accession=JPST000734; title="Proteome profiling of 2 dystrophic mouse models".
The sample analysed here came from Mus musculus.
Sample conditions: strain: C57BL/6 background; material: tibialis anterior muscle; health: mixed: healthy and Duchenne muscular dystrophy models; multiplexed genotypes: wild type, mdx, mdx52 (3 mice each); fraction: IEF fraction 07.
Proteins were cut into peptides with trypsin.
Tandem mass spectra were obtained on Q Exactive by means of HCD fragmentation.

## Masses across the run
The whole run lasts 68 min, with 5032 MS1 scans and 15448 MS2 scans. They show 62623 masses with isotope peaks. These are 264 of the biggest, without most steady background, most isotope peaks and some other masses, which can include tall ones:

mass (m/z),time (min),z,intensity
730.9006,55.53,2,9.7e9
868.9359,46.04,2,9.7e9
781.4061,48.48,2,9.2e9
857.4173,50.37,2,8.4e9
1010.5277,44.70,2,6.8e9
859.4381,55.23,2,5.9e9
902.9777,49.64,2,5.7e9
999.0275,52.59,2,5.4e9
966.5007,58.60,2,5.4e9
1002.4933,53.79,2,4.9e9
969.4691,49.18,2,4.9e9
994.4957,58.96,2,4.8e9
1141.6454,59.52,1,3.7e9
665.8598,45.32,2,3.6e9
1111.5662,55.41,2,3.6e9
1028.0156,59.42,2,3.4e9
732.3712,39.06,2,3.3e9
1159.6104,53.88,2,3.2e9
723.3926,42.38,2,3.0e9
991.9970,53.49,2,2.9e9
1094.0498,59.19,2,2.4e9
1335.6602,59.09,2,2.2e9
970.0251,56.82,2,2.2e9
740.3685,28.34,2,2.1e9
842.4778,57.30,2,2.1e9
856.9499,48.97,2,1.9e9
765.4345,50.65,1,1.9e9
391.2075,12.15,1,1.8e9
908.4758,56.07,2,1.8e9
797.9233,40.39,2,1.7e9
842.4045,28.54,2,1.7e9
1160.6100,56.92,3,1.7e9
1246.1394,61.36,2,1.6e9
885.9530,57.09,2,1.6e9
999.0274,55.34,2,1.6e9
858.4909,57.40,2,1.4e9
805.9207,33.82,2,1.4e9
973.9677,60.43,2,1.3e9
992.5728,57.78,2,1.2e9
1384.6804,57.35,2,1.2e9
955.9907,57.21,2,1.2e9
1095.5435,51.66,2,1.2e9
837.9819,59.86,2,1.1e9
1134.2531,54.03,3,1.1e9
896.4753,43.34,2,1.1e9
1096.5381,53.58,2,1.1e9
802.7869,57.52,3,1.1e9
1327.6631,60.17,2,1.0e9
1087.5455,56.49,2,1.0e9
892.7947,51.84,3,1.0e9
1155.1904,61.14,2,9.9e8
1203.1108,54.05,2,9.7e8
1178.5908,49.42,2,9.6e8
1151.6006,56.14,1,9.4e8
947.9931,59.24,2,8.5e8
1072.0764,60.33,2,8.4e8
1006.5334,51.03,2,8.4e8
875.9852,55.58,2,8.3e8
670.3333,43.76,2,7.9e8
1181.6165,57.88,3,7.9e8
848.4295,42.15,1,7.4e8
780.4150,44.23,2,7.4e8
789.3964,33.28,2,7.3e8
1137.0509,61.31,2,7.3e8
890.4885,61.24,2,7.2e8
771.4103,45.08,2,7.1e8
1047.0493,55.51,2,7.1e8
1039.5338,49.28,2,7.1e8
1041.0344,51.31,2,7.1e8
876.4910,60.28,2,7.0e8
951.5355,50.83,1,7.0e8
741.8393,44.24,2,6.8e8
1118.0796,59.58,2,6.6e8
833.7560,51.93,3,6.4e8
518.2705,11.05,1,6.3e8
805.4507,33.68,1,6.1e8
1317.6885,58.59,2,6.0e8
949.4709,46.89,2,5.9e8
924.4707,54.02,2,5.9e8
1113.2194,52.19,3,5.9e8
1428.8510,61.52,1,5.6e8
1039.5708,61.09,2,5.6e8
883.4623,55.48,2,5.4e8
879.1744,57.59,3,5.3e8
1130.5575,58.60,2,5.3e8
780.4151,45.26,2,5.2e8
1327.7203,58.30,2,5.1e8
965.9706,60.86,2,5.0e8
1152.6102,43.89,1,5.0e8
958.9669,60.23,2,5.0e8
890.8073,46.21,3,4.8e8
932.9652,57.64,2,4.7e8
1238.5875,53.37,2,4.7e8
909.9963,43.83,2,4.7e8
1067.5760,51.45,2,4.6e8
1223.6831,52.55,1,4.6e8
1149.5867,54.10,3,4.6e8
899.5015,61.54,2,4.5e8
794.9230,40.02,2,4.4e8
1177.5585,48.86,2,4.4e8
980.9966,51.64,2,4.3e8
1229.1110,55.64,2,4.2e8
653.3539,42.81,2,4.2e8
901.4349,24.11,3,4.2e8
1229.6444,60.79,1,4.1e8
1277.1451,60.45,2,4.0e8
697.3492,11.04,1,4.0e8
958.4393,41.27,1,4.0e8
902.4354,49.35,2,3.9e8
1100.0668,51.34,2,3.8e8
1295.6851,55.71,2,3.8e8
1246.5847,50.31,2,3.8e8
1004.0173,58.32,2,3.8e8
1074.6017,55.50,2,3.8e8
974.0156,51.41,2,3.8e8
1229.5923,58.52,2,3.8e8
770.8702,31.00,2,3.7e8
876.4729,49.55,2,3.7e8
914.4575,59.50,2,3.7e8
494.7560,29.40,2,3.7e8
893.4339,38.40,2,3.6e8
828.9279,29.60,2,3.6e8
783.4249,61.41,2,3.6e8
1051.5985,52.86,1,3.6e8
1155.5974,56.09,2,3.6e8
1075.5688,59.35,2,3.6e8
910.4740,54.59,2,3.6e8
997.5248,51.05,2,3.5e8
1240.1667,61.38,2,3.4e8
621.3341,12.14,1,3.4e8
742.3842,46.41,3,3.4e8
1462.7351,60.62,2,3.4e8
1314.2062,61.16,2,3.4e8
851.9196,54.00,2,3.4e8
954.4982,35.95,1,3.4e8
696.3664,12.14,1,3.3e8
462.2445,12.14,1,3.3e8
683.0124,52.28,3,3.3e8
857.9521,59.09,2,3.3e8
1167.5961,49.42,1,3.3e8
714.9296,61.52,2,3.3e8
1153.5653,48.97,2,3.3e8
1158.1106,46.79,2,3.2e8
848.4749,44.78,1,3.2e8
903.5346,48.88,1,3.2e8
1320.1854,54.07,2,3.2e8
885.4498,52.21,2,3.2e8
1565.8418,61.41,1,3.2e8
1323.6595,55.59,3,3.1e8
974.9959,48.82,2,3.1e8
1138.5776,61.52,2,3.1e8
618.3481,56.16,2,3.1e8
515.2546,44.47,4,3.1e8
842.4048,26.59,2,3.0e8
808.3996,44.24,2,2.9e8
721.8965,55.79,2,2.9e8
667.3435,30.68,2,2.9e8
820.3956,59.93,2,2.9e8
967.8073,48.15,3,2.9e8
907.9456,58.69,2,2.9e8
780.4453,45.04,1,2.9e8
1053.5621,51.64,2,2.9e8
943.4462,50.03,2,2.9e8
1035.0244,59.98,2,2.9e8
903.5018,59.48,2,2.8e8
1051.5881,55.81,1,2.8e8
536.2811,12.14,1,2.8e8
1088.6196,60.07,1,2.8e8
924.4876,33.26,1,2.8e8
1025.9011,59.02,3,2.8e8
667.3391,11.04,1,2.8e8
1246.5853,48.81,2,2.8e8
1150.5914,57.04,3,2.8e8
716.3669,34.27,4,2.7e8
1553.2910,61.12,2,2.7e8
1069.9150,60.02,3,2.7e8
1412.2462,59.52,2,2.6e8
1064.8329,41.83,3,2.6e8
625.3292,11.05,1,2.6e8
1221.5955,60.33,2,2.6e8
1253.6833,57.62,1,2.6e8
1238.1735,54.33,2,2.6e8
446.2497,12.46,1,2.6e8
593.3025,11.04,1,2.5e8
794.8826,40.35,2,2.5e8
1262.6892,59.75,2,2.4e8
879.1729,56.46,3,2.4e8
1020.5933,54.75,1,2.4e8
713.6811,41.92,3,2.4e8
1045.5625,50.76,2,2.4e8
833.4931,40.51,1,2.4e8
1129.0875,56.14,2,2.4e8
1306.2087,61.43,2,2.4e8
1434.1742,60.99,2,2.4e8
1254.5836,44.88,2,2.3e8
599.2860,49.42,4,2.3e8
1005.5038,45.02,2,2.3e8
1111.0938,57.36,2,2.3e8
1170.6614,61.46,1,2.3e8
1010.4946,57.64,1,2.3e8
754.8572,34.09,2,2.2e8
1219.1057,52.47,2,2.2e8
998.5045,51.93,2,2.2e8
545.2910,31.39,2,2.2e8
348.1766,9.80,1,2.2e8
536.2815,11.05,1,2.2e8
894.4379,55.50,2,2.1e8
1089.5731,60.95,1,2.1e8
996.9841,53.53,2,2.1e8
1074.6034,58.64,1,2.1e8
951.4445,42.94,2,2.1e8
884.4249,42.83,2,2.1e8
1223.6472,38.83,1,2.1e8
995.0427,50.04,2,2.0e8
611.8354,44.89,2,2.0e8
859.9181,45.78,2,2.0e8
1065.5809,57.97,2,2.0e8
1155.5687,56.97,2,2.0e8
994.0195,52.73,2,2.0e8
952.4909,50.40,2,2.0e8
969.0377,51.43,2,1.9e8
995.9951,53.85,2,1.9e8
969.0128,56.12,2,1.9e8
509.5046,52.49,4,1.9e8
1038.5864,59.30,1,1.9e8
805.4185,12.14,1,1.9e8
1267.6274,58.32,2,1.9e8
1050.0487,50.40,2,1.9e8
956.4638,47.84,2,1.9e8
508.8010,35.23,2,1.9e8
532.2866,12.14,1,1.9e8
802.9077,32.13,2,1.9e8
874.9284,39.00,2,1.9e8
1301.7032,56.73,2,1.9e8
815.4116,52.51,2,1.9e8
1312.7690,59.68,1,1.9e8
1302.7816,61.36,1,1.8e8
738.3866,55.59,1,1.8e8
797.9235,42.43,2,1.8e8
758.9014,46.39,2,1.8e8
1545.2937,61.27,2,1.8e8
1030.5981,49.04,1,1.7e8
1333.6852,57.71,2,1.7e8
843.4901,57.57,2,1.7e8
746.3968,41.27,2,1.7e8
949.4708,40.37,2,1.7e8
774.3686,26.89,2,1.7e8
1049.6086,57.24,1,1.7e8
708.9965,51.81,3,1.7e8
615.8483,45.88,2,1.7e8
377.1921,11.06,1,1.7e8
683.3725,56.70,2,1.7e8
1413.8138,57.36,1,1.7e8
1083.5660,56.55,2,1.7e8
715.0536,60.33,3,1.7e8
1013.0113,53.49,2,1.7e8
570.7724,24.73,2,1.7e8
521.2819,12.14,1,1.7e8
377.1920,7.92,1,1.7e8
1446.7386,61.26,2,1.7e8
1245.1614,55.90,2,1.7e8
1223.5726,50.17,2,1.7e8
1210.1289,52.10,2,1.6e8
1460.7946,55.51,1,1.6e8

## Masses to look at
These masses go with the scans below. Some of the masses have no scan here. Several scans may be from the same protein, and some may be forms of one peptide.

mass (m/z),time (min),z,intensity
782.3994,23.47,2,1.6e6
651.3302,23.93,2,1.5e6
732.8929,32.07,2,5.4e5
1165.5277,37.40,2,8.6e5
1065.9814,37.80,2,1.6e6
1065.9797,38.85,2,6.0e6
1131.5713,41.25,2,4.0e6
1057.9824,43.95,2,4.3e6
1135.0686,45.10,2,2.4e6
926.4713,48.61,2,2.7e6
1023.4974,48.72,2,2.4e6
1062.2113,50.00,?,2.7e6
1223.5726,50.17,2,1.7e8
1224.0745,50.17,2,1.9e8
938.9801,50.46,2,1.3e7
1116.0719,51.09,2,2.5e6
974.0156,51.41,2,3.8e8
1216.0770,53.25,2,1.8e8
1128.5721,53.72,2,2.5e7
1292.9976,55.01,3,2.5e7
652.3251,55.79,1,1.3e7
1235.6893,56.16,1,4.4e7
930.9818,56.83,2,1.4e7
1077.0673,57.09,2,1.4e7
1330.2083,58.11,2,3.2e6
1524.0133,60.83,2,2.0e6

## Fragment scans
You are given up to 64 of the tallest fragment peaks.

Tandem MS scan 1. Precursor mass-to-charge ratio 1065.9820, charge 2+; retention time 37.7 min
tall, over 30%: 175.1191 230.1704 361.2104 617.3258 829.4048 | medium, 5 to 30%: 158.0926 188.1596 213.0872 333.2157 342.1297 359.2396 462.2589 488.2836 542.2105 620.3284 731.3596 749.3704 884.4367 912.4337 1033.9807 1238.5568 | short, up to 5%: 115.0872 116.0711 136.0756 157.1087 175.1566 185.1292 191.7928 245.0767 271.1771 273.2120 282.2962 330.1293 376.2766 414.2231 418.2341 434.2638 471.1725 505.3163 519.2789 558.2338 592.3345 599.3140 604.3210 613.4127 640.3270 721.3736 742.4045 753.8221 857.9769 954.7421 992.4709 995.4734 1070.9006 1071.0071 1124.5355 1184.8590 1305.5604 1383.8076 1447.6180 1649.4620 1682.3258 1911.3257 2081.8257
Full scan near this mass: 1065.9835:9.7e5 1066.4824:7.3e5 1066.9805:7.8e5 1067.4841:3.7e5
Sequence: [+229.1629]-MTGTEYM[+15.9949]QDPDEEALR
Certainty: 99%
Ion assignments:
  136.0756 immonium Y
  157.1087 y1-H2O
  158.0926 y1-NH3
  175.1191 y1
  185.1292 internal AL
  213.0872 internal DP
  230.1704 tag ion
  245.0767 internal DE
  271.1771 y2-NH3
  330.1293 internal EEA
  333.2157 a1
  342.1297 internal PDE
  359.2396 y3
  361.2104 b1
  434.2638 a2
  462.2589 b2
  471.1725 internal PDEE
  488.2836 y4
  519.2789 b3
  542.2105 internal PDEEA
  592.3345 a4
  599.3140 y5-H2O
  617.3258 y5
  620.3284 b4
  721.3736 a5
  731.3596 b5-H2O
  749.3704 b5
  829.4048 y7
  884.4367 a6
  912.4337 b6
  995.4734 b7-CH4SO
  1033.9807 precursor-CH4SO^2
  1238.5568 b9-CH4SO

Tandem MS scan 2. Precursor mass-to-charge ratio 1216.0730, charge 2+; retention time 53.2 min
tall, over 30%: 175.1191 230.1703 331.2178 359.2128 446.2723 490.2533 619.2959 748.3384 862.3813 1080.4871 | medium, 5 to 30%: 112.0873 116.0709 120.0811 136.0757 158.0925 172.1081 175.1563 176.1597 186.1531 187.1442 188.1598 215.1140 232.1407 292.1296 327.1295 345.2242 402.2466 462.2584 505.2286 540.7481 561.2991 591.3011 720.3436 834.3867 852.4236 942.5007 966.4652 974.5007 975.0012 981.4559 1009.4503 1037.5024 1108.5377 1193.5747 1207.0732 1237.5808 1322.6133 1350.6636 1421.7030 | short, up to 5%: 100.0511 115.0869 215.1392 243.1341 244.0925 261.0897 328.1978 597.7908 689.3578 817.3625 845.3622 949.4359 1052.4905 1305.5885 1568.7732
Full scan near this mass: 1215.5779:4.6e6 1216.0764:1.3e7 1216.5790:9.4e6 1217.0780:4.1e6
Sequence: [+229.1629]-EMEENFALEAANYQDTIGR selected as M+1
Certainty: 90%
Ion assignments:
  112.0873 immonium R-NH3
  120.0811 immonium F
  136.0757 immonium Y
  158.0925 y1-NH3
  175.1191 y1
  187.1442 internal TI-CO
  215.1140 y2-NH3
  215.1392 internal TI
  230.1703 tag ion
  232.1407 y2
  243.1341 internal LE
  244.0925 internal EN
  261.0897 internal ME
  292.1296 internal YQ
  328.1978 y3-NH3
  331.2178 a1
  345.2242 y3
  359.2128 b1
  446.2723 y4
  462.2584 a2
  490.2533 b2
  561.2991 y5
  591.3011 a3
  619.2959 b3
  689.3578 y6
  720.3436 a4
  748.3384 b4
  834.3867 a5
  845.3622 b5-NH3
  852.4236 y7
  862.3813 b5
  949.4359 y8-NH3
  966.4652 y8
  981.4559 a6
  1009.4503 b6
  1037.5024 y9
  1052.4905 a7
  1080.4871 b7
  1108.5377 y10
  1193.5747 b8
  1207.0732 precursor-NH3^2
  1237.5808 y11
  1305.5885 b9-NH3
  1322.6133 b9
  1350.6636 y12
  1421.7030 y13
  1568.7732 y14

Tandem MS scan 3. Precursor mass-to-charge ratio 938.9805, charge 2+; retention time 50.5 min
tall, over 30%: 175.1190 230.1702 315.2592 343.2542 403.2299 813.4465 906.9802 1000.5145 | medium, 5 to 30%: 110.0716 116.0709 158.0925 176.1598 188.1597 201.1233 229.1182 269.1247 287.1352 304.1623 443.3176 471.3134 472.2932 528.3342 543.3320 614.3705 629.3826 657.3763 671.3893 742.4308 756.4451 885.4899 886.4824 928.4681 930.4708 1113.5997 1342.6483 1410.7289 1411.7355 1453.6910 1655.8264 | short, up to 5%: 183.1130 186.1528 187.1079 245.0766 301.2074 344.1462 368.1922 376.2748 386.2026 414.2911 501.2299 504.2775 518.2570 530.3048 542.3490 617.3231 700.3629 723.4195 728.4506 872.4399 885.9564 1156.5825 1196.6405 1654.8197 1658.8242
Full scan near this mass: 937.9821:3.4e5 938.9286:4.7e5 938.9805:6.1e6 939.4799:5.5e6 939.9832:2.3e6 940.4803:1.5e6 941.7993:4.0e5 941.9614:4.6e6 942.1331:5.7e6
Sequence: [+229.1629]-LQGEVEDLM[+15.9949]VDVER
Certainty: 99%
Ion assignments:
  158.0925 y1-NH3
  175.1190 y1
  201.1233 internal EV-CO
  229.1182 internal EV
  230.1702 tag ion
  245.0766 internal ED
  287.1352 y2-NH3
  304.1623 y2
  315.2592 a1
  343.2542 b1
  344.1462 internal VED
  386.2026 y3-NH3
  403.2299 y3
  443.3176 a2
  471.3134 b2
  501.2299 y4-NH3
  518.2570 y4
  528.3342 b3
  617.3231 y5
  629.3826 a4
  657.3763 b4
  700.3629 y6-CH4SO
  728.4506 a5
  756.4451 b5
  813.4465 y7-CH4SO
  885.4899 b6
  906.9802 precursor-CH4SO^2
  928.4681 y8-CH4SO
  930.4708 precursor-NH3^2
  1000.5145 b7
  1113.5997 b8
  1156.5825 y10-CH4SO
  1196.6405 b9-CH4SO
  1342.6483 y12-CH4SO
  1410.7289 b11-CH4SO
  1411.7355 b11-CH4SO M+1

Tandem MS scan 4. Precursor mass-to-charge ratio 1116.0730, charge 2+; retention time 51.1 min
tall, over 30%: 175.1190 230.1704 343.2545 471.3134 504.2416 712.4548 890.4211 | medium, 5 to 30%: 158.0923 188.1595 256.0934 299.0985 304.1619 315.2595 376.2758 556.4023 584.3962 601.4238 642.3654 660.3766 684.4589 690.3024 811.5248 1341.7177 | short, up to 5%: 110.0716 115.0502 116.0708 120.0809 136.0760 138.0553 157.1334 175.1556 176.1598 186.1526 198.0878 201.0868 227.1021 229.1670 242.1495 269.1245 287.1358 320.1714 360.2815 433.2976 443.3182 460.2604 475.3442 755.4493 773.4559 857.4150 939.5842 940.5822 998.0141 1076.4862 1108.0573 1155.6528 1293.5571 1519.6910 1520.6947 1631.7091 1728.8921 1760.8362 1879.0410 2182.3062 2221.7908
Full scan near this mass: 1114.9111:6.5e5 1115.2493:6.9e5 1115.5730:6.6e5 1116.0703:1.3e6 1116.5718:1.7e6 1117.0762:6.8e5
Sequence: [+229.1629]-LQLQVQSEADSLADAEER
Certainty: 99%
Ion assignments:
  158.0923 y1-NH3
  175.1190 y1
  201.0868 internal EA
  230.1704 tag ion
  242.1495 internal QL
  287.1358 y2-NH3
  304.1619 y2
  315.2595 a1
  343.2545 b1
  443.3182 a2
  471.3134 b2
  504.2416 y4
  556.4023 a3
  584.3962 b3
  684.4589 a4
  690.3024 y6
  712.4548 b4
  811.5248 b5
  890.4211 y8
  939.5842 b6
  940.5822 b6 M+1
  1076.4862 y10
  1155.6528 b8
  1341.7177 b10
  1519.6910 y14
  1520.6947 y14 M+1
  1760.8362 y16

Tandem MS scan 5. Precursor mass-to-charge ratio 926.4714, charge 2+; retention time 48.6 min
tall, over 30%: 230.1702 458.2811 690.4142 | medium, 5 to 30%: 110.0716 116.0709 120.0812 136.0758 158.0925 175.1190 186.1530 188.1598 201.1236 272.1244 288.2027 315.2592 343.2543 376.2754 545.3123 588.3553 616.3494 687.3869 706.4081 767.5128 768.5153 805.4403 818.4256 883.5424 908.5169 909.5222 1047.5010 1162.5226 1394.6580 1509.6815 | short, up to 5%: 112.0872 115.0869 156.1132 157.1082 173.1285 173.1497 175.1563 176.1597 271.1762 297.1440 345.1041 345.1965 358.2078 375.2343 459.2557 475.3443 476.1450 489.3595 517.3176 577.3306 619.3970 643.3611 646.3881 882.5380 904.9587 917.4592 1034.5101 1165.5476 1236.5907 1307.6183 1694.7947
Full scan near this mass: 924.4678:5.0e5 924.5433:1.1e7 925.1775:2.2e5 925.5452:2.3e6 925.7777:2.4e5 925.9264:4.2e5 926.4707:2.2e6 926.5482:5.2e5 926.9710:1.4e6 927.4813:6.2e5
Sequence: [+229.1629]-IDSAAMNDDITTSLR
Certainty: 99%
Ion assignments:
  112.0872 immonium R-NH3
  157.1082 y1-H2O
  158.0925 y1-NH3
  173.1285 internal SL-CO
  175.1190 y1
  201.1236 internal SL
  230.1702 tag ion
  271.1762 y2-NH3
  288.2027 y2
  315.2592 a1
  343.2543 b1
  345.1041 internal NDD
  358.2078 y3-NH3
  375.2343 y3
  458.2811 b2
  459.2557 y4-NH3
  476.1450 internal MNDD
  517.3176 a3
  545.3123 b3
  577.3306 y5
  588.3553 a4
  616.3494 b4
  687.3869 b5
  690.4142 y6
  805.4403 y7
  818.4256 b6
  917.4592 precursor-H2O^2
  1034.5101 y9
  1047.5010 b8
  1162.5226 b9
  1165.5476 y10
  1236.5907 y11
  1307.6183 y12
  1394.6580 y13
  1509.6815 y14

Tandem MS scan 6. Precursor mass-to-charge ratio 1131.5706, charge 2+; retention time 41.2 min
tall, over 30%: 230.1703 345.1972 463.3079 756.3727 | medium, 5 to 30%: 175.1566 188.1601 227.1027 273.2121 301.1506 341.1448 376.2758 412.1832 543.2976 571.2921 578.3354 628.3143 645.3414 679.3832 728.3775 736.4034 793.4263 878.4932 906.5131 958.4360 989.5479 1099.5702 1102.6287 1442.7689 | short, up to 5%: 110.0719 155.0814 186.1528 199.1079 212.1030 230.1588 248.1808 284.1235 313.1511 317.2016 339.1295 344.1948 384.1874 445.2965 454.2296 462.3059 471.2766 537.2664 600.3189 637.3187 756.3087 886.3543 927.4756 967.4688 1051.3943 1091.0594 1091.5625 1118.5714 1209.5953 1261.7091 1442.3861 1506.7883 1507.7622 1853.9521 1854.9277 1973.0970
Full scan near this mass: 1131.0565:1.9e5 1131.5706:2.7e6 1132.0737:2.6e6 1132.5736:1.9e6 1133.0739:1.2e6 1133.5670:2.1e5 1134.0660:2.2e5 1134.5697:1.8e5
Sequence: [+229.1629]-DPEGQPGGELM[+15.9949]LGGTDSK[+229.1629]
Certainty: 99%
Ion assignments:
  155.0814 internal PG
  199.1079 internal PE-CO
  212.1030 internal PGG
  227.1027 internal PE
  230.1703 tag ion
  284.1235 internal PEG
  317.2016 a1
  341.1448 internal PGGE
  345.1972 b1
  376.2758 y1
  412.1832 internal PEGQ
  445.2965 y2-H2O
  454.2296 internal PGGEL
  463.3079 y2
  543.2976 a3
  571.2921 b3
  578.3354 y3
  600.3189 a4
  628.3143 b4
  679.3832 y4
  728.3775 a5
  736.4034 y5
  756.3727 b5
  793.4263 y6
  906.5131 y7
  967.4688 b8
  989.5479 y8-CH4SO
  1099.5702 precursor-CH4SO^2
  1102.6287 y9-CH4SO
  1209.5953 b10
  1442.7689 y13-CH4SO
  1853.9521 y17-CH4SO

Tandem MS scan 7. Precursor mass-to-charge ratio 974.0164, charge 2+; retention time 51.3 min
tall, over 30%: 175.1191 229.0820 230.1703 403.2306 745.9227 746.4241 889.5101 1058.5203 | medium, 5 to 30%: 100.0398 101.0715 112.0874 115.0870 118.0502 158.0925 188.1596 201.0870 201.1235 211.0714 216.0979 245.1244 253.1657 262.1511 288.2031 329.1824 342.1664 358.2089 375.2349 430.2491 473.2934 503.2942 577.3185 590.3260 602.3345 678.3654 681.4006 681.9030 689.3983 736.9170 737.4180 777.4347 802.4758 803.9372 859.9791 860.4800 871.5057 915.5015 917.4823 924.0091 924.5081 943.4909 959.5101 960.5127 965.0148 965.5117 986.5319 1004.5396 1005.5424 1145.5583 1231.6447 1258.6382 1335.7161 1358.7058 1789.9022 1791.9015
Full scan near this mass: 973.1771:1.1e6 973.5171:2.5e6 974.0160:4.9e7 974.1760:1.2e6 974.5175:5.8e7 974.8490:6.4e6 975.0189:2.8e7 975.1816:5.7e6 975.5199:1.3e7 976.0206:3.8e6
Sequence: [+229.1629]-QLDEK[+100.0160]DSLVSQLSR
Certainty: 90%
Ion assignments:
  101.0715 immonium Q
  112.0874 immonium R-NH3
  158.0925 y1-NH3
  175.1191 y1
  230.1703 tag ion
  245.1244 y2-NH3
  262.1511 y2
  329.1824 internal SQL
  358.2089 y3-NH3
  375.2349 y3
  503.2942 y4
  590.3260 y5
  689.3983 y6
  802.4758 y7
  871.5057 y8-H2O
  889.5101 y8
  915.5015 a5
  943.4909 b5
  965.0148 precursor-H2O^2
  965.5117 precursor-NH3^2
  986.5319 y9-H2O
  1004.5396 y9
  1005.5424 y9 M+1
  1058.5203 b6
  1145.5583 b7
  1258.6382 b8

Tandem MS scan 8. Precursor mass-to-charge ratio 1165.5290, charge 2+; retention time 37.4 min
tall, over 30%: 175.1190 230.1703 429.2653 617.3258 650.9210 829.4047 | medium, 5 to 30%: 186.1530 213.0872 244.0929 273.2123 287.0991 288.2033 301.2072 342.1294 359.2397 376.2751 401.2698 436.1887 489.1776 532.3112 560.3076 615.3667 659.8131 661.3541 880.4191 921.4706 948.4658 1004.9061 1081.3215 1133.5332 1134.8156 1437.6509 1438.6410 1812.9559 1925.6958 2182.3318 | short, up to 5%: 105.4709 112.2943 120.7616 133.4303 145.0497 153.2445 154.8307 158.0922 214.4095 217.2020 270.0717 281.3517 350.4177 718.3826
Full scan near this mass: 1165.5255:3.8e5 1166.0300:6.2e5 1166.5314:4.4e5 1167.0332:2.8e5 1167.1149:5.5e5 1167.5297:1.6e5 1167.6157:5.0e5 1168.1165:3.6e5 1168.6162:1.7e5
Compared with scan 1, this peptide measures about 199.09 Da heavier. The peaks in common include that scan's y1, y3, y5 and y7. Shifted by that mass: that scan's b1 to 560.3076 (b3 here), b2 to 661.3541 (b4 here), b3 to 718.3826 (b5 here), b5 to 948.4658 (b7 here).
Sequence: [+229.1629]-AQMTGTEYM[+15.9949]QDPDEEALR
Certainty: 99%
Ion assignments:
  158.0922 y1-NH3
  175.1190 y1
  213.0872 internal DP
  230.1703 tag ion
  244.0929 internal QD
  273.2123 a1
  288.2033 y2
  301.2072 b1
  342.1294 internal PDE
  359.2397 y3
  401.2698 a2
  429.2653 b2
  532.3112 a3
  560.3076 b3
  617.3258 y5
  661.3541 b4
  718.3826 b5
  829.4047 y7
  948.4658 b7
  1133.5332 precursor-CH4SO^2
  1437.6509 b11-CH4SO

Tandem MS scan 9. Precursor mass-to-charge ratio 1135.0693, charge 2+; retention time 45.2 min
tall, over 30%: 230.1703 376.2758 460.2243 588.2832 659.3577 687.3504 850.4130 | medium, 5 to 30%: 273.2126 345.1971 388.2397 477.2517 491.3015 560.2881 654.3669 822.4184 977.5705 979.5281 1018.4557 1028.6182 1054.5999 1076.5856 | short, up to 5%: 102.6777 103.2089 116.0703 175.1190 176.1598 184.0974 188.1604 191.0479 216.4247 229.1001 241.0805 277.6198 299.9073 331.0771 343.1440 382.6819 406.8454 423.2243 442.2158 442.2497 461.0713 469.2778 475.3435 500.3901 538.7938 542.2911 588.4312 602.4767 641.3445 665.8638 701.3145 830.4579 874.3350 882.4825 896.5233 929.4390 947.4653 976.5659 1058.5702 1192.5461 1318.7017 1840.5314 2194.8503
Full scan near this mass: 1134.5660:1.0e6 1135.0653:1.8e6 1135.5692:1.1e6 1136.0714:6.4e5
Sequence: [+229.1629]-DDQVYPMNPPK[+100.0160]YDK[+229.1629] selected as M+1
Certainty: 90%
Ion assignments:
  229.1001 internal PM
  230.1703 tag ion
  343.1440 internal PMN
  345.1971 b1
  376.2758 y1
  423.2243 internal PPK[+100.0160]
  442.2158 b2-H2O
  460.2243 b2
  491.3015 y2
  560.2881 a3
  588.2832 b3
  654.3669 y3
  659.3577 a4
  687.3504 b4
  701.3145 internal PPK[+100.0160]YD
  822.4184 a5
  850.4130 b5
  882.4825 y4
  947.4653 b6
  979.5281 y5
  1058.5702 y6-H2O
  1076.5856 y6
  1192.5461 b8

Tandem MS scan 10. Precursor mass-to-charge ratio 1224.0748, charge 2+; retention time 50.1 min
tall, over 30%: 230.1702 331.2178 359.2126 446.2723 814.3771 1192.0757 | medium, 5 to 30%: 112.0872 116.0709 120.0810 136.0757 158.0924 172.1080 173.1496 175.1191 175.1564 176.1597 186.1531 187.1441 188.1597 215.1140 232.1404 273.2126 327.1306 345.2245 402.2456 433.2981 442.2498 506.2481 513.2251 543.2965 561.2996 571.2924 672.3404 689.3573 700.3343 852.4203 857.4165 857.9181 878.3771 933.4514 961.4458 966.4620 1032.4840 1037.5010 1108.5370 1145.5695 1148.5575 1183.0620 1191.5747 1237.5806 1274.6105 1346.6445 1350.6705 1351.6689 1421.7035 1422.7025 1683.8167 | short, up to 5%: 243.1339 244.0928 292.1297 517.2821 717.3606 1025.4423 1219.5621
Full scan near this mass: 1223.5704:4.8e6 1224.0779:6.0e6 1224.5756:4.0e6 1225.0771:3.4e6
Sequence: [+229.1629]-EM[+15.9949]EENFALEAANYQDTIGR selected as M+1
Certainty: 90%
Ion assignments:
  112.0872 immonium R-NH3
  120.0810 immonium F
  136.0757 immonium Y
  158.0924 y1-NH3
  175.1191 y1
  215.1140 y2-NH3
  230.1702 tag ion
  232.1404 y2
  243.1339 internal LE
  244.0928 internal EN
  292.1297 internal YQ
  331.2178 a1
  345.2245 y3
  359.2126 b1
  442.2498 b2-CH4SO
  446.2723 y4
  506.2481 b2
  561.2996 y5
  571.2924 b3-CH4SO
  689.3573 y6
  700.3343 b4-CH4SO
  814.3771 b5-CH4SO
  852.4203 y7
  878.3771 b5
  961.4458 b6-CH4SO
  966.4620 y8
  1025.4423 b6
  1032.4840 b7-CH4SO
  1037.5010 y9
  1108.5370 y10
  1145.5695 b8-CH4SO
  1191.5747 precursor-CH4SO^2
  1192.0757 precursor-CH4SO^2 M+1
  1219.5621 y11-H2O
  1237.5806 y11
  1274.6105 b9-CH4SO
  1350.6705 y12
  1351.6689 y12 M+1
  1421.7035 y13
  1422.7025 y13 M+1

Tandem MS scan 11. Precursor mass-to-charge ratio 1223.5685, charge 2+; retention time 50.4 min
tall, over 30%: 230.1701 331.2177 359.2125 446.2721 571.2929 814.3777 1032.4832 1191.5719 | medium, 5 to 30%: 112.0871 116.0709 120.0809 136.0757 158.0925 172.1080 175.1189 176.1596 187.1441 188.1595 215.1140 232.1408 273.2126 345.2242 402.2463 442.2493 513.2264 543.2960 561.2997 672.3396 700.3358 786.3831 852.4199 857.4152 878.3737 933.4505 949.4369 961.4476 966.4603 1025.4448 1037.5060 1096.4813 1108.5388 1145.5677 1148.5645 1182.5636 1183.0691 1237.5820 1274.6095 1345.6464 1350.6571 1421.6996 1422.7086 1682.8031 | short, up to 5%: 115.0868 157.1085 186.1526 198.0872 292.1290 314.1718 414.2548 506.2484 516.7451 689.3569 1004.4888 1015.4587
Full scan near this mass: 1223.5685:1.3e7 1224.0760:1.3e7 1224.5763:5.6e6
Sequence: [+229.1629]-EM[+15.9949]EENFALEAANYQDTIGR
Certainty: 99%
Ion assignments:
  112.0871 immonium R-NH3
  120.0809 immonium F
  136.0757 immonium Y
  157.1085 y1-H2O
  158.0925 y1-NH3
  175.1189 y1
  215.1140 y2-NH3
  230.1701 tag ion
  232.1408 y2
  292.1290 internal YQ
  314.1718 internal ALE
  331.2177 a1
  345.2242 y3
  359.2125 b1
  442.2493 b2-CH4SO
  446.2721 y4
  506.2484 b2
  561.2997 y5
  571.2929 b3-CH4SO
  689.3569 y6
  700.3358 b4-CH4SO
  814.3777 b5-CH4SO
  852.4199 y7
  878.3737 b5
  949.4369 y8-NH3
  961.4476 b6-CH4SO
  966.4603 y8
  1025.4448 b6
  1032.4832 b7-CH4SO
  1037.5060 y9
  1096.4813 b7
  1108.5388 y10
  1145.5677 b8-CH4SO
  1191.5719 precursor-CH4SO^2
  1237.5820 y11
  1274.6095 b9-CH4SO
  1345.6464 b10-CH4SO
  1350.6571 y12
  1421.6996 y13
  1682.8031 y15

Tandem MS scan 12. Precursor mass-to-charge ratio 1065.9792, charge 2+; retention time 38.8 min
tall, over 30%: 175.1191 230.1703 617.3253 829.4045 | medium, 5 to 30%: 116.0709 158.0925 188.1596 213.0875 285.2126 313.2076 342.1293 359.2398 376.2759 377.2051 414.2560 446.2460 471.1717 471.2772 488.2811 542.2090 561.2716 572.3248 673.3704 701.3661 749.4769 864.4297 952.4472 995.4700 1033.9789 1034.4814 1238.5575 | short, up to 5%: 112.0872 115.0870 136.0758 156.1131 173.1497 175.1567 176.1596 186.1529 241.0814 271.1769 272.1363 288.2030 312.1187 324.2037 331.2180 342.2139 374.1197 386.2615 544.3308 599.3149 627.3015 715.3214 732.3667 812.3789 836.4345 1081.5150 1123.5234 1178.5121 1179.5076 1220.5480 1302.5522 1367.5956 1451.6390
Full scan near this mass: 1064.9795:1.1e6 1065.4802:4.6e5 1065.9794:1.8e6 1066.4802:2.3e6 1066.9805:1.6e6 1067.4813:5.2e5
The same precursor as scan 1. A modification may sit on another residue here, which would move the fragments between the two sites. The peaks in common include scan 1's y1, y3, y4, y5 and y7.
Sequence: [+229.1629]-M[+15.9949]TGTEYMQDPDEEALR
Certainty: 95%
Ion assignments:
  112.0872 immonium R-NH3
  136.0758 immonium Y
  158.0925 y1-NH3
  175.1191 y1
  213.0875 internal DP
  230.1703 tag ion
  271.1769 y2-NH3
  288.2030 y2
  342.1293 internal PDE
  342.2139 y3-NH3
  359.2398 y3
  374.1197 internal DEE
  377.2051 b1
  414.2560 b2-CH4SO
  471.1717 internal PDEE
  471.2772 b3-CH4SO
  488.2811 y4
  542.2090 internal PDEEA
  572.3248 b4-CH4SO
  599.3149 y5-H2O
  617.3253 y5
  701.3661 b5-CH4SO
  715.3214 y6-NH3
  812.3789 y7-NH3
  829.4045 y7
  864.4297 b6-CH4SO
  995.4700 b7-CH4SO
  1033.9789 precursor-CH4SO^2
  1034.4814 precursor-CH4SO^2 M+1
  1123.5234 b8-CH4SO
  1238.5575 b9-CH4SO
  1302.5522 b9

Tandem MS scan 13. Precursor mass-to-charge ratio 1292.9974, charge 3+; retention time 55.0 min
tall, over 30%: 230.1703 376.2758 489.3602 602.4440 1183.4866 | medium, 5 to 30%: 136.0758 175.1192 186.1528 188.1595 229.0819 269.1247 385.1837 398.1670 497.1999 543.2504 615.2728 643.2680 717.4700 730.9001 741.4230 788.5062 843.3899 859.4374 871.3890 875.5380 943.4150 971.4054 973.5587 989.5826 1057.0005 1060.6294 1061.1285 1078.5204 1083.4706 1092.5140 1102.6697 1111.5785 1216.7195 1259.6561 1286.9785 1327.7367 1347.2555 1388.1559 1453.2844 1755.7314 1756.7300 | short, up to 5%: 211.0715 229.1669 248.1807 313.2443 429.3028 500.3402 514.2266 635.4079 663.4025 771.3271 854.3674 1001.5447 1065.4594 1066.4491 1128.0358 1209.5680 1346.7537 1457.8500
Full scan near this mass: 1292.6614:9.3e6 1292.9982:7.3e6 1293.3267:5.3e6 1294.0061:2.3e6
Sequence: [+229.1629]-QREEQAEPDGTEVADK[+100.0160]AAYLQNLNSADLLK[+229.1629] selected as M+2
Certainty: 40%
Other contenders: none of these, probability 60%
Ion assignments:
  136.0758 immonium Y
  230.1703 tag ion
  376.2758 y1
  489.3602 y2
  543.2504 internal REEQ
  602.4440 y3
  717.4700 y4
  788.5062 y5
  875.5380 y6
  989.5826 y7
  1057.0005 b16^2
  1092.5140 b17^2
  1102.6697 y8
  1128.0358 b18^2
  1209.5680 b19^2
  1216.7195 y9
  1327.7367 y10-NH3
  1457.8500 y11

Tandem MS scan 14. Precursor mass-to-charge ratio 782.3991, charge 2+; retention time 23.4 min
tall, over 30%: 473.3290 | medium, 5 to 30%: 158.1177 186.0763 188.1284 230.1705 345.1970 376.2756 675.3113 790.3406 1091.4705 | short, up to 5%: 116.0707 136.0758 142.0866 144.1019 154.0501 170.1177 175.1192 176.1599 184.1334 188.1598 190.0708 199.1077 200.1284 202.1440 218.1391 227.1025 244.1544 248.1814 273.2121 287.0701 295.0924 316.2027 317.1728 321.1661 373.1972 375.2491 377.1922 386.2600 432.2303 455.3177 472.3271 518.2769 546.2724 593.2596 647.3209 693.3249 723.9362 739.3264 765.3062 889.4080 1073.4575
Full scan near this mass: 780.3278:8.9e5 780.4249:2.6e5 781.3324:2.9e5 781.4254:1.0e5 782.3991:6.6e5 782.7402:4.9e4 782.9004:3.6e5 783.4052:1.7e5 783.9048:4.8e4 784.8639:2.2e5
Sequence: [+229.1629]-DSNEDVSDPK[+229.1629]
Certainty: 99%
Ion assignments:
  230.1705 tag ion
  345.1970 b1
  376.2756 y1
  432.2303 b2
  455.3177 y2-H2O
  473.3290 y2
  518.2769 a3
  546.2724 b3
  647.3209 a4
  675.3113 b4
  790.3406 b5
  889.4080 b6
  1073.4575 b8-H2O
  1091.4705 b8

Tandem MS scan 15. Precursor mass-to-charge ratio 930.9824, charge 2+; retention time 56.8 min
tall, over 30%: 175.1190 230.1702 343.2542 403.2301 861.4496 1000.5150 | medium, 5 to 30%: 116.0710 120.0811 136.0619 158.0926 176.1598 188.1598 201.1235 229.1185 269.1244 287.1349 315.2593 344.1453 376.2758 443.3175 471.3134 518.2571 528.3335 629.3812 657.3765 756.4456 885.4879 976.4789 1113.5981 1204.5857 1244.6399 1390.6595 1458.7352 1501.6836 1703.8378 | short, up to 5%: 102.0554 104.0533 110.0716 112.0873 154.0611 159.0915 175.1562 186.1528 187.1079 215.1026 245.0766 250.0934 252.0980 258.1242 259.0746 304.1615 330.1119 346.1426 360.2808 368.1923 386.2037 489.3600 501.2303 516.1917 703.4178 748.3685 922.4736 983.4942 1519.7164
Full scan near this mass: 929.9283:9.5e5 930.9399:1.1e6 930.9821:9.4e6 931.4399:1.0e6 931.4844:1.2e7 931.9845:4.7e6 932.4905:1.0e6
Relative to scan 3, this peptide measures about 16.00 Da lighter. The peaks in common include that scan's b5, b6, b7, b8, y1, y2, y3 and y4.
Sequence: [+229.1629]-LQGEVEDLMVDVER
Certainty: 99%
Ion assignments:
  102.0554 immonium E
  104.0533 immonium M
  112.0873 immonium R-NH3
  158.0926 y1-NH3
  175.1190 y1
  187.1079 internal VD-CO
  201.1235 internal EV-CO
  215.1026 internal VD
  229.1185 internal EV
  230.1702 tag ion
  245.0766 internal ED
  287.1349 y2-NH3
  304.1615 y2
  315.2593 a1
  343.2542 b1
  344.1453 internal VED
  346.1426 internal MVD
  386.2037 y3-NH3
  403.2301 y3
  443.3175 a2
  471.3134 b2
  501.2303 y4-NH3
  518.2571 y4
  528.3335 b3
  629.3812 a4
  657.3765 b4
  748.3685 y6
  756.4456 b5
  861.4496 y7
  885.4879 b6
  922.4736 precursor-NH3^2
  976.4789 y8
  983.4942 b7-NH3
  1000.5150 b7
  1113.5981 b8
  1204.5857 y10
  1244.6399 b9
  1390.6595 y12
  1458.7352 b11
  1501.6836 y13-NH3

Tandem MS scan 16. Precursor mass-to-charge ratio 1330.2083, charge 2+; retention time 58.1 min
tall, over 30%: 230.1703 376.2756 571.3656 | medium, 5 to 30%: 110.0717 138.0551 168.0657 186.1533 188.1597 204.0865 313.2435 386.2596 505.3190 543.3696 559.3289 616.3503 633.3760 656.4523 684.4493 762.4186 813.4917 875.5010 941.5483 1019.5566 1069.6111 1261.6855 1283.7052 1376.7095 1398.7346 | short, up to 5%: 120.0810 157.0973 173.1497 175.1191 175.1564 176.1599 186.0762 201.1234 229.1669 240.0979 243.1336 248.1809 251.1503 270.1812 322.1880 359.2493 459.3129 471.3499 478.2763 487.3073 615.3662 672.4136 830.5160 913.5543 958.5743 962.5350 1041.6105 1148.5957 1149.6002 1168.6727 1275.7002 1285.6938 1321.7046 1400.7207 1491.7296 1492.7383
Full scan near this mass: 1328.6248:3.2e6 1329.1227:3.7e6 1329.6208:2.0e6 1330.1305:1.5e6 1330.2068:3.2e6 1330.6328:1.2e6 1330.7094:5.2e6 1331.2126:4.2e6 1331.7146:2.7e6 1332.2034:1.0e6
Sequence: [+229.1629]-IK[+100.0160]LEQQVDDLEGSLEQEK[+229.1629]
Certainty: 90%
Ion assignments:
  201.1234 internal SL
  230.1703 tag ion
  243.1336 internal LE
  359.2493 y1-NH3
  376.2756 y1
  487.3073 y2-H2O
  505.3190 y2
  543.3696 a2
  571.3656 b2
  615.3662 y3-H2O
  616.3503 y3-NH3
  633.3760 y3
  656.4523 a3
  684.4493 b3
  762.4186 y4
  813.4917 b4
  875.5010 y5
  913.5543 a5
  941.5483 b5
  962.5350 y6
  1019.5566 y7
  1041.6105 a6
  1069.6111 b6
  1148.5957 y8
  1149.6002 y8 M+1
  1168.6727 b7
  1261.6855 y9
  1283.7052 b8
  1321.7046 precursor-NH3^2
  1376.7095 y10
  1398.7346 b9
  1491.7296 y11
  1492.7383 y11 M+1

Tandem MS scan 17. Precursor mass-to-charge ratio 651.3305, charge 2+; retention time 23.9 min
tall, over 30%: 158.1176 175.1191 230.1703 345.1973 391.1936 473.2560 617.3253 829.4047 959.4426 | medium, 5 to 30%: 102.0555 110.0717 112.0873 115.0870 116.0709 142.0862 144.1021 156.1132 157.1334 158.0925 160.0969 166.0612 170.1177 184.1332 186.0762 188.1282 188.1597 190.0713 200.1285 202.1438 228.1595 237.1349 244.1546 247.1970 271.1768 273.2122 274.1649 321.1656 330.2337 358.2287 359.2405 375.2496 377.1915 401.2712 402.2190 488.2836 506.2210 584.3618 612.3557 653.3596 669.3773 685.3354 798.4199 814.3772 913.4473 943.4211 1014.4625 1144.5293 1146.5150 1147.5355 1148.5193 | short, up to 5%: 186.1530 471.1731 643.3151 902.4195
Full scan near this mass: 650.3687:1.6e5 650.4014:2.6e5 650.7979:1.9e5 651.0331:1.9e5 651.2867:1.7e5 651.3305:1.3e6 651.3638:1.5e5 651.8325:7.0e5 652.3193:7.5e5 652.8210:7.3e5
Relative to scan 12, the neutral mass is about 829.30 Da lighter. The peaks in common include scan 12's y1, y3, y4, y5 and y7. Shifted by that mass: scan 12's b9 to 473.2560 (b2 here).
Sequence: [+229.1629]-QDPDEEALR
Certainty: 99%
Ion assignments:
  102.0555 immonium E
  112.0873 immonium R-NH3
  158.0925 y1-NH3
  175.1191 y1
  230.1703 tag ion
  271.1768 y2-NH3
  330.2337 a1
  358.2287 b1
  359.2405 y3
  471.1731 internal PDEE
  473.2560 b2
  488.2836 y4
  617.3253 y5
  685.3354 b4
  814.3772 b5
  829.4047 y7
  943.4211 b6
  1014.4625 b7

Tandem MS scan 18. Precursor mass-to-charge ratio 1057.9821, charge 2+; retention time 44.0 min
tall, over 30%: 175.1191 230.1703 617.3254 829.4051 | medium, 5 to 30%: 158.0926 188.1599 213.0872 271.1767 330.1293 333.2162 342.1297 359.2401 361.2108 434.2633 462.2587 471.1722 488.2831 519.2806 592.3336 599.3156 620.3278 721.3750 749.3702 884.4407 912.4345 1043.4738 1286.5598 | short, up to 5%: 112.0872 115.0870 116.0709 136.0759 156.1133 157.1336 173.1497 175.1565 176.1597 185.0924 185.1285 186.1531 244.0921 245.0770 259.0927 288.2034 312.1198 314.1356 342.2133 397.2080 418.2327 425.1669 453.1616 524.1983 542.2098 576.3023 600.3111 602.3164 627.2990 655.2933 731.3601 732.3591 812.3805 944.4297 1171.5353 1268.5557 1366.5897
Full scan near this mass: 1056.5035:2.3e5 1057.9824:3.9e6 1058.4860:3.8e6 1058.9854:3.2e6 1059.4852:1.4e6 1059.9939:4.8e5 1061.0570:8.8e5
Relative to scan 12, this peptide measures about 15.99 Da lighter. The peaks in common include that scan's y1, y2, y3, y4, y5 and y7. Moved by the same mass: scan 12's b1 to 361.2108, b9 to 1286.5598.
Sequence: [+229.1629]-MTGTEYMQDPDEEALR
Certainty: 99%
Ion assignments:
  112.0872 immonium R-NH3
  136.0759 immonium Y
  157.1336 internal AL-CO
  158.0926 y1-NH3
  175.1191 y1
  185.0924 internal DP-CO
  185.1285 internal AL
  213.0872 internal DP
  230.1703 tag ion
  244.0921 internal QD
  245.0770 internal DE
  259.0927 internal EE
  271.1767 y2-NH3
  288.2034 y2
  312.1198 internal EEA-H2O
  330.1293 internal EEA
  333.2162 a1
  342.1297 internal PDE
  342.2133 y3-NH3
  359.2401 y3
  361.2108 b1
  434.2633 a2
  462.2587 b2
  471.1722 internal PDEE
  488.2831 y4
  519.2806 b3
  542.2098 internal PDEEA
  592.3336 a4
  599.3156 y5-H2O
  602.3164 b4-H2O
  617.3254 y5
  620.3278 b4
  655.2933 internal PDEEAL
  721.3750 a5
  731.3601 b5-H2O
  732.3591 y6
  749.3702 b5
  812.3805 y7-NH3
  829.4051 y7
  884.4407 a6
  912.4345 b6
  944.4297 y8
  1043.4738 b7
  1171.5353 b8
  1268.5557 b9-H2O
  1286.5598 b9
  1366.5897 y11

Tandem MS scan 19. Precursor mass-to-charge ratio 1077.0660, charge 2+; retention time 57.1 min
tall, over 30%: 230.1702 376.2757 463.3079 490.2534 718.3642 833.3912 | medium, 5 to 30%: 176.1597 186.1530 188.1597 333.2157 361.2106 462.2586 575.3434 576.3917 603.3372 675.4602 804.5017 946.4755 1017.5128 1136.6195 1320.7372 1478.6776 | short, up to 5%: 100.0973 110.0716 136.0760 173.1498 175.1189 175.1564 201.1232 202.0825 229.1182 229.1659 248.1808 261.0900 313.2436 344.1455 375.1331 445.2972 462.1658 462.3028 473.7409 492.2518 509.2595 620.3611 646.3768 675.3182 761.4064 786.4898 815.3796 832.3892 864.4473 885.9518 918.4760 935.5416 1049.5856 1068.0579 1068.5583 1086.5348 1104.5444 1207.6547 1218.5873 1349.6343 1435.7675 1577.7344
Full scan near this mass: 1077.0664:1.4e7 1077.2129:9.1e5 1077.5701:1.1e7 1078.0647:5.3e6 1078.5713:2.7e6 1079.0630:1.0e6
Sequence: [+229.1629]-MEIDDLASNMEVISK[+229.1629]
Certainty: 99%
Ion assignments:
  201.1232 internal IS
  202.0825 internal SN
  229.1182 internal ID
  230.1702 tag ion
  261.0900 internal ME
  333.2157 a1
  344.1455 internal IDD
  361.2106 b1
  375.1331 internal NME
  376.2757 y1
  445.2972 y2-H2O
  462.1658 internal SNME
  462.2586 a2
  463.3079 y2
  490.2534 b2
  575.3434 a3
  576.3917 y3
  603.3372 b3
  675.4602 y4
  718.3642 b4
  786.4898 y5-H2O
  804.5017 y5
  815.3796 b5-H2O
  833.3912 b5
  918.4760 a6
  935.5416 y6
  946.4755 b6
  1017.5128 b7
  1049.5856 y7
  1068.0579 precursor-H2O^2
  1068.5583 precursor-NH3^2
  1086.5348 b8-H2O
  1104.5444 b8
  1136.6195 y8
  1207.6547 y9
  1218.5873 b9
  1320.7372 y10
  1349.6343 b10
  1435.7675 y11
  1478.6776 b11
  1577.7344 b12

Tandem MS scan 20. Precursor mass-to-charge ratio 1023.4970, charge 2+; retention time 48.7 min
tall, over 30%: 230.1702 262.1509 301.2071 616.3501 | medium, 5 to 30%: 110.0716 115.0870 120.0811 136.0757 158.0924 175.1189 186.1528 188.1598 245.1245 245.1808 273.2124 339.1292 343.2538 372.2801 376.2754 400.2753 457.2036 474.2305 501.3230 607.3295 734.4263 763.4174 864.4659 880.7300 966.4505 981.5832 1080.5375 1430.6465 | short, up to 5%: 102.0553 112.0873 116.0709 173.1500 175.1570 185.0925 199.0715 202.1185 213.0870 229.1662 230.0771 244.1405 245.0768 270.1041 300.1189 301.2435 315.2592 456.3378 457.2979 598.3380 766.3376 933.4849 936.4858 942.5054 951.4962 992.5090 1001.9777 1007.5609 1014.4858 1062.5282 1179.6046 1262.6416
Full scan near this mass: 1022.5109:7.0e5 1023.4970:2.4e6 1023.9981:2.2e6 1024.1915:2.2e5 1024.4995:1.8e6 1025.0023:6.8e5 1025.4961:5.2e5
Sequence: [+229.1629]-AVTDFTSEVTYEPDSR
Certainty: 99%
Ion assignments:
  102.0553 immonium E
  112.0873 immonium R-NH3
  120.0811 immonium F
  136.0757 immonium Y
  158.0924 y1-NH3
  175.1189 y1
  185.0925 internal PD-CO
  213.0870 internal PD
  230.1702 tag ion
  244.1405 y2-H2O
  245.1245 y2-NH3
  262.1509 y2
  273.2124 a1
  300.1189 internal PDS
  301.2071 b1
  372.2801 a2
  400.2753 b2
  457.2036 y4-NH3
  474.2305 y4
  501.3230 b3
  598.3380 b4-H2O
  616.3501 b4
  763.4174 b5
  766.3376 y6
  864.4659 b6
  933.4849 b7-H2O
  951.4962 b7
  966.4505 y8
  1014.4858 precursor-H2O^2
  1062.5282 b8-H2O
  1080.5375 b8
  1179.6046 b9
  1262.6416 b10-H2O
  1430.6465 y12

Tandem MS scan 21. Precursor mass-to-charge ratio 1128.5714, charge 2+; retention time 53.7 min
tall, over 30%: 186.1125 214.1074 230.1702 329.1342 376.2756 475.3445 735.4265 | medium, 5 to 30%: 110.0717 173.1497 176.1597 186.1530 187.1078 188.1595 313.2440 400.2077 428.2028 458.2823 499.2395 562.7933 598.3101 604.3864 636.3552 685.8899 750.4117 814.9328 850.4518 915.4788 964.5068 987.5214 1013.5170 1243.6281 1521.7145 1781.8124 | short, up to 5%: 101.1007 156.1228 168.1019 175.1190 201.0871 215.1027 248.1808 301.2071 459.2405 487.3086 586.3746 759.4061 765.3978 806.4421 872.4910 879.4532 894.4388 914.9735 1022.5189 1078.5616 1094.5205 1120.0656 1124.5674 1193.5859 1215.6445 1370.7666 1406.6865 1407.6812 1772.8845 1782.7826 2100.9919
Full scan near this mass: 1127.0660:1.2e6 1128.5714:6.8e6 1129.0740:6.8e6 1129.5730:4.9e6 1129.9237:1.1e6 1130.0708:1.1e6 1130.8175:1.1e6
Sequence: [+229.1629]-IDVAEEEK[+100.0160]YDMEVK[+229.1629]
Certainty: 85%
Other contenders: none of these, probability 15%
Ion assignments:
  230.1702 tag ion
  376.2756 y1
  458.2823 b2
  475.3445 y2
  586.3746 y3-H2O
  604.3864 y3
  735.4265 y4
  850.4518 y5
  1013.5170 y6
  1120.0656 precursor-NH3^2
  1243.6281 b8
  1406.6865 b9
  1407.6812 b9 M+1
  1521.7145 b10
  1781.8124 b12

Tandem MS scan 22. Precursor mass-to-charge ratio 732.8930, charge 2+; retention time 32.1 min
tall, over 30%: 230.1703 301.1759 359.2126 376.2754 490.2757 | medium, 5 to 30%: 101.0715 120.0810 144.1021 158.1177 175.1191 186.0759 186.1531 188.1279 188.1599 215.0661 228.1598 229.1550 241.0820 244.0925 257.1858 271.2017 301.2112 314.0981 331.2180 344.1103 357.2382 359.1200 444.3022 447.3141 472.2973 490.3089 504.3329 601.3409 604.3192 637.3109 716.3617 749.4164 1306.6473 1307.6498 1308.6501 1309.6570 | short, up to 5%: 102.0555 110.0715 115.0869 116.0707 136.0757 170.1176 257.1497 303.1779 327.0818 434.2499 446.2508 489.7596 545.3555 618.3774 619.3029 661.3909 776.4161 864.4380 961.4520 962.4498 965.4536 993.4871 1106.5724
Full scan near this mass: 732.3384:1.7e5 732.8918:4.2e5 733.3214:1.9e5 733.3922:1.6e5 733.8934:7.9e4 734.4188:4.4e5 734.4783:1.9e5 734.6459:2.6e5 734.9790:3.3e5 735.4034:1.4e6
Sequence: [+229.1629]-ELEDMNQK[+229.1629]
Certainty: 99%
Ion assignments:
  101.0715 immonium Q
  102.0555 immonium E
  230.1703 tag ion
  331.2180 a1
  359.2126 b1
  376.2754 y1
  444.3022 a2
  472.2973 b2
  504.3329 y2
  601.3409 b3
  618.3774 y3
  716.3617 b4
  749.4164 y4
  864.4380 y5
  961.4520 b6
  962.4498 b6 M+1
  993.4871 y6
  1106.5724 y7

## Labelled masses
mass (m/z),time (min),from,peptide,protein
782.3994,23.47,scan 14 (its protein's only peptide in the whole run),[+229.1629]-DSNEDVSDPK[+229.1629],Vwa8 (rests on one peptide)
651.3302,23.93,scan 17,[+229.1629]-QDPDEEALR,Ldb3
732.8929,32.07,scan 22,[+229.1629]-ELEDMNQK[+229.1629],Tnni2
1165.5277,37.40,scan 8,[+229.1629]-AQMTGTEYM[+15.9949]QDPDEEALR,Ldb3
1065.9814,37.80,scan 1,[+229.1629]-MTGTEYM[+15.9949]QDPDEEALR,Ldb3
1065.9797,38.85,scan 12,[+229.1629]-M[+15.9949]TGTEYMQDPDEEALR,Ldb3
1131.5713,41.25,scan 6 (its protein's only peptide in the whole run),[+229.1629]-DPEGQPGGELM[+15.9949]LGGTDSK[+229.1629],Ctsd (rests on one peptide)
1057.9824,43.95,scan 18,[+229.1629]-MTGTEYMQDPDEEALR,Ldb3
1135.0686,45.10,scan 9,[+229.1629]-DDQVYPMNPPK[+100.0160]YDK[+229.1629] selected as M+1,Myh1
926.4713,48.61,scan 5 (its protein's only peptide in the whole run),[+229.1629]-IDSAAMNDDITTSLR,Dis3 (rests on one peptide)
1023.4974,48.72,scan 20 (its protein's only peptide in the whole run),[+229.1629]-AVTDFTSEVTYEPDSR,Wars2 (rests on one peptide)
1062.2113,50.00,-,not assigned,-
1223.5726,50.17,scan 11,[+229.1629]-EM[+15.9949]EENFALEAANYQDTIGR,Vim
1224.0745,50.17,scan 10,[+229.1629]-EM[+15.9949]EENFALEAANYQDTIGR selected as M+1,Vim
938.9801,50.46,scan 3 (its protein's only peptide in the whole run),[+229.1629]-LQGEVEDLM[+15.9949]VDVER,Myh3 (rests on one peptide)
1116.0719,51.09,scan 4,[+229.1629]-LQLQVQSEADSLADAEER,Myh1 (or a close relative)
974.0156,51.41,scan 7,[+229.1629]-QLDEK[+100.0160]DSLVSQLSR,Myh1
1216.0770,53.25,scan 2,[+229.1629]-EMEENFALEAANYQDTIGR selected as M+1,Vim
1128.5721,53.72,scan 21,[+229.1629]-IDVAEEEK[+100.0160]YDMEVK[+229.1629],Tnni2
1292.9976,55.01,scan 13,[+229.1629]-QREEQAEPDGTEVADK[+100.0160]AAYLQNLNSADLLK[+229.1629] selected as M+2 (only a guess),"Myh1, if the peptide is right"
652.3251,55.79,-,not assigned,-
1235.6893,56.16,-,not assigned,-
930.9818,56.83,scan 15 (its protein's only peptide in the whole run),[+229.1629]-LQGEVEDLMVDVER,Myh3 (rests on one peptide)
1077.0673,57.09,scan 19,[+229.1629]-MEIDDLASNMEVISK[+229.1629],Myh1
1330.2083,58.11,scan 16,[+229.1629]-IK[+100.0160]LEQQVDDLEGSLEQEK[+229.1629],Myh1 (or a close relative)
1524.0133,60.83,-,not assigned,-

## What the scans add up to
- Scans 1, 8, 12, 17 and 18: 3 peptides of LIM domain-binding protein 3 (Ldb3, Q9JKS4). These scans cover residues 276-293 of its 723 residues.
- Scans 4, 7, 9, 16 and 19: 5 peptides of Myosin-1 (Myh1, Q5SX40). These scans cover residues 74-87, 894-911, 1032-1049, 1233-1247 and 1297-1310 of its 1942 residues. 2 of the peptides could also come from a close relative. Scan 13 may belong here too.
- Scans 21 and 22: 2 peptides of Troponin I, fast skeletal muscle (Tnni2, P13412). These scans cover residues 72-85 and 92-99 of its 182 residues.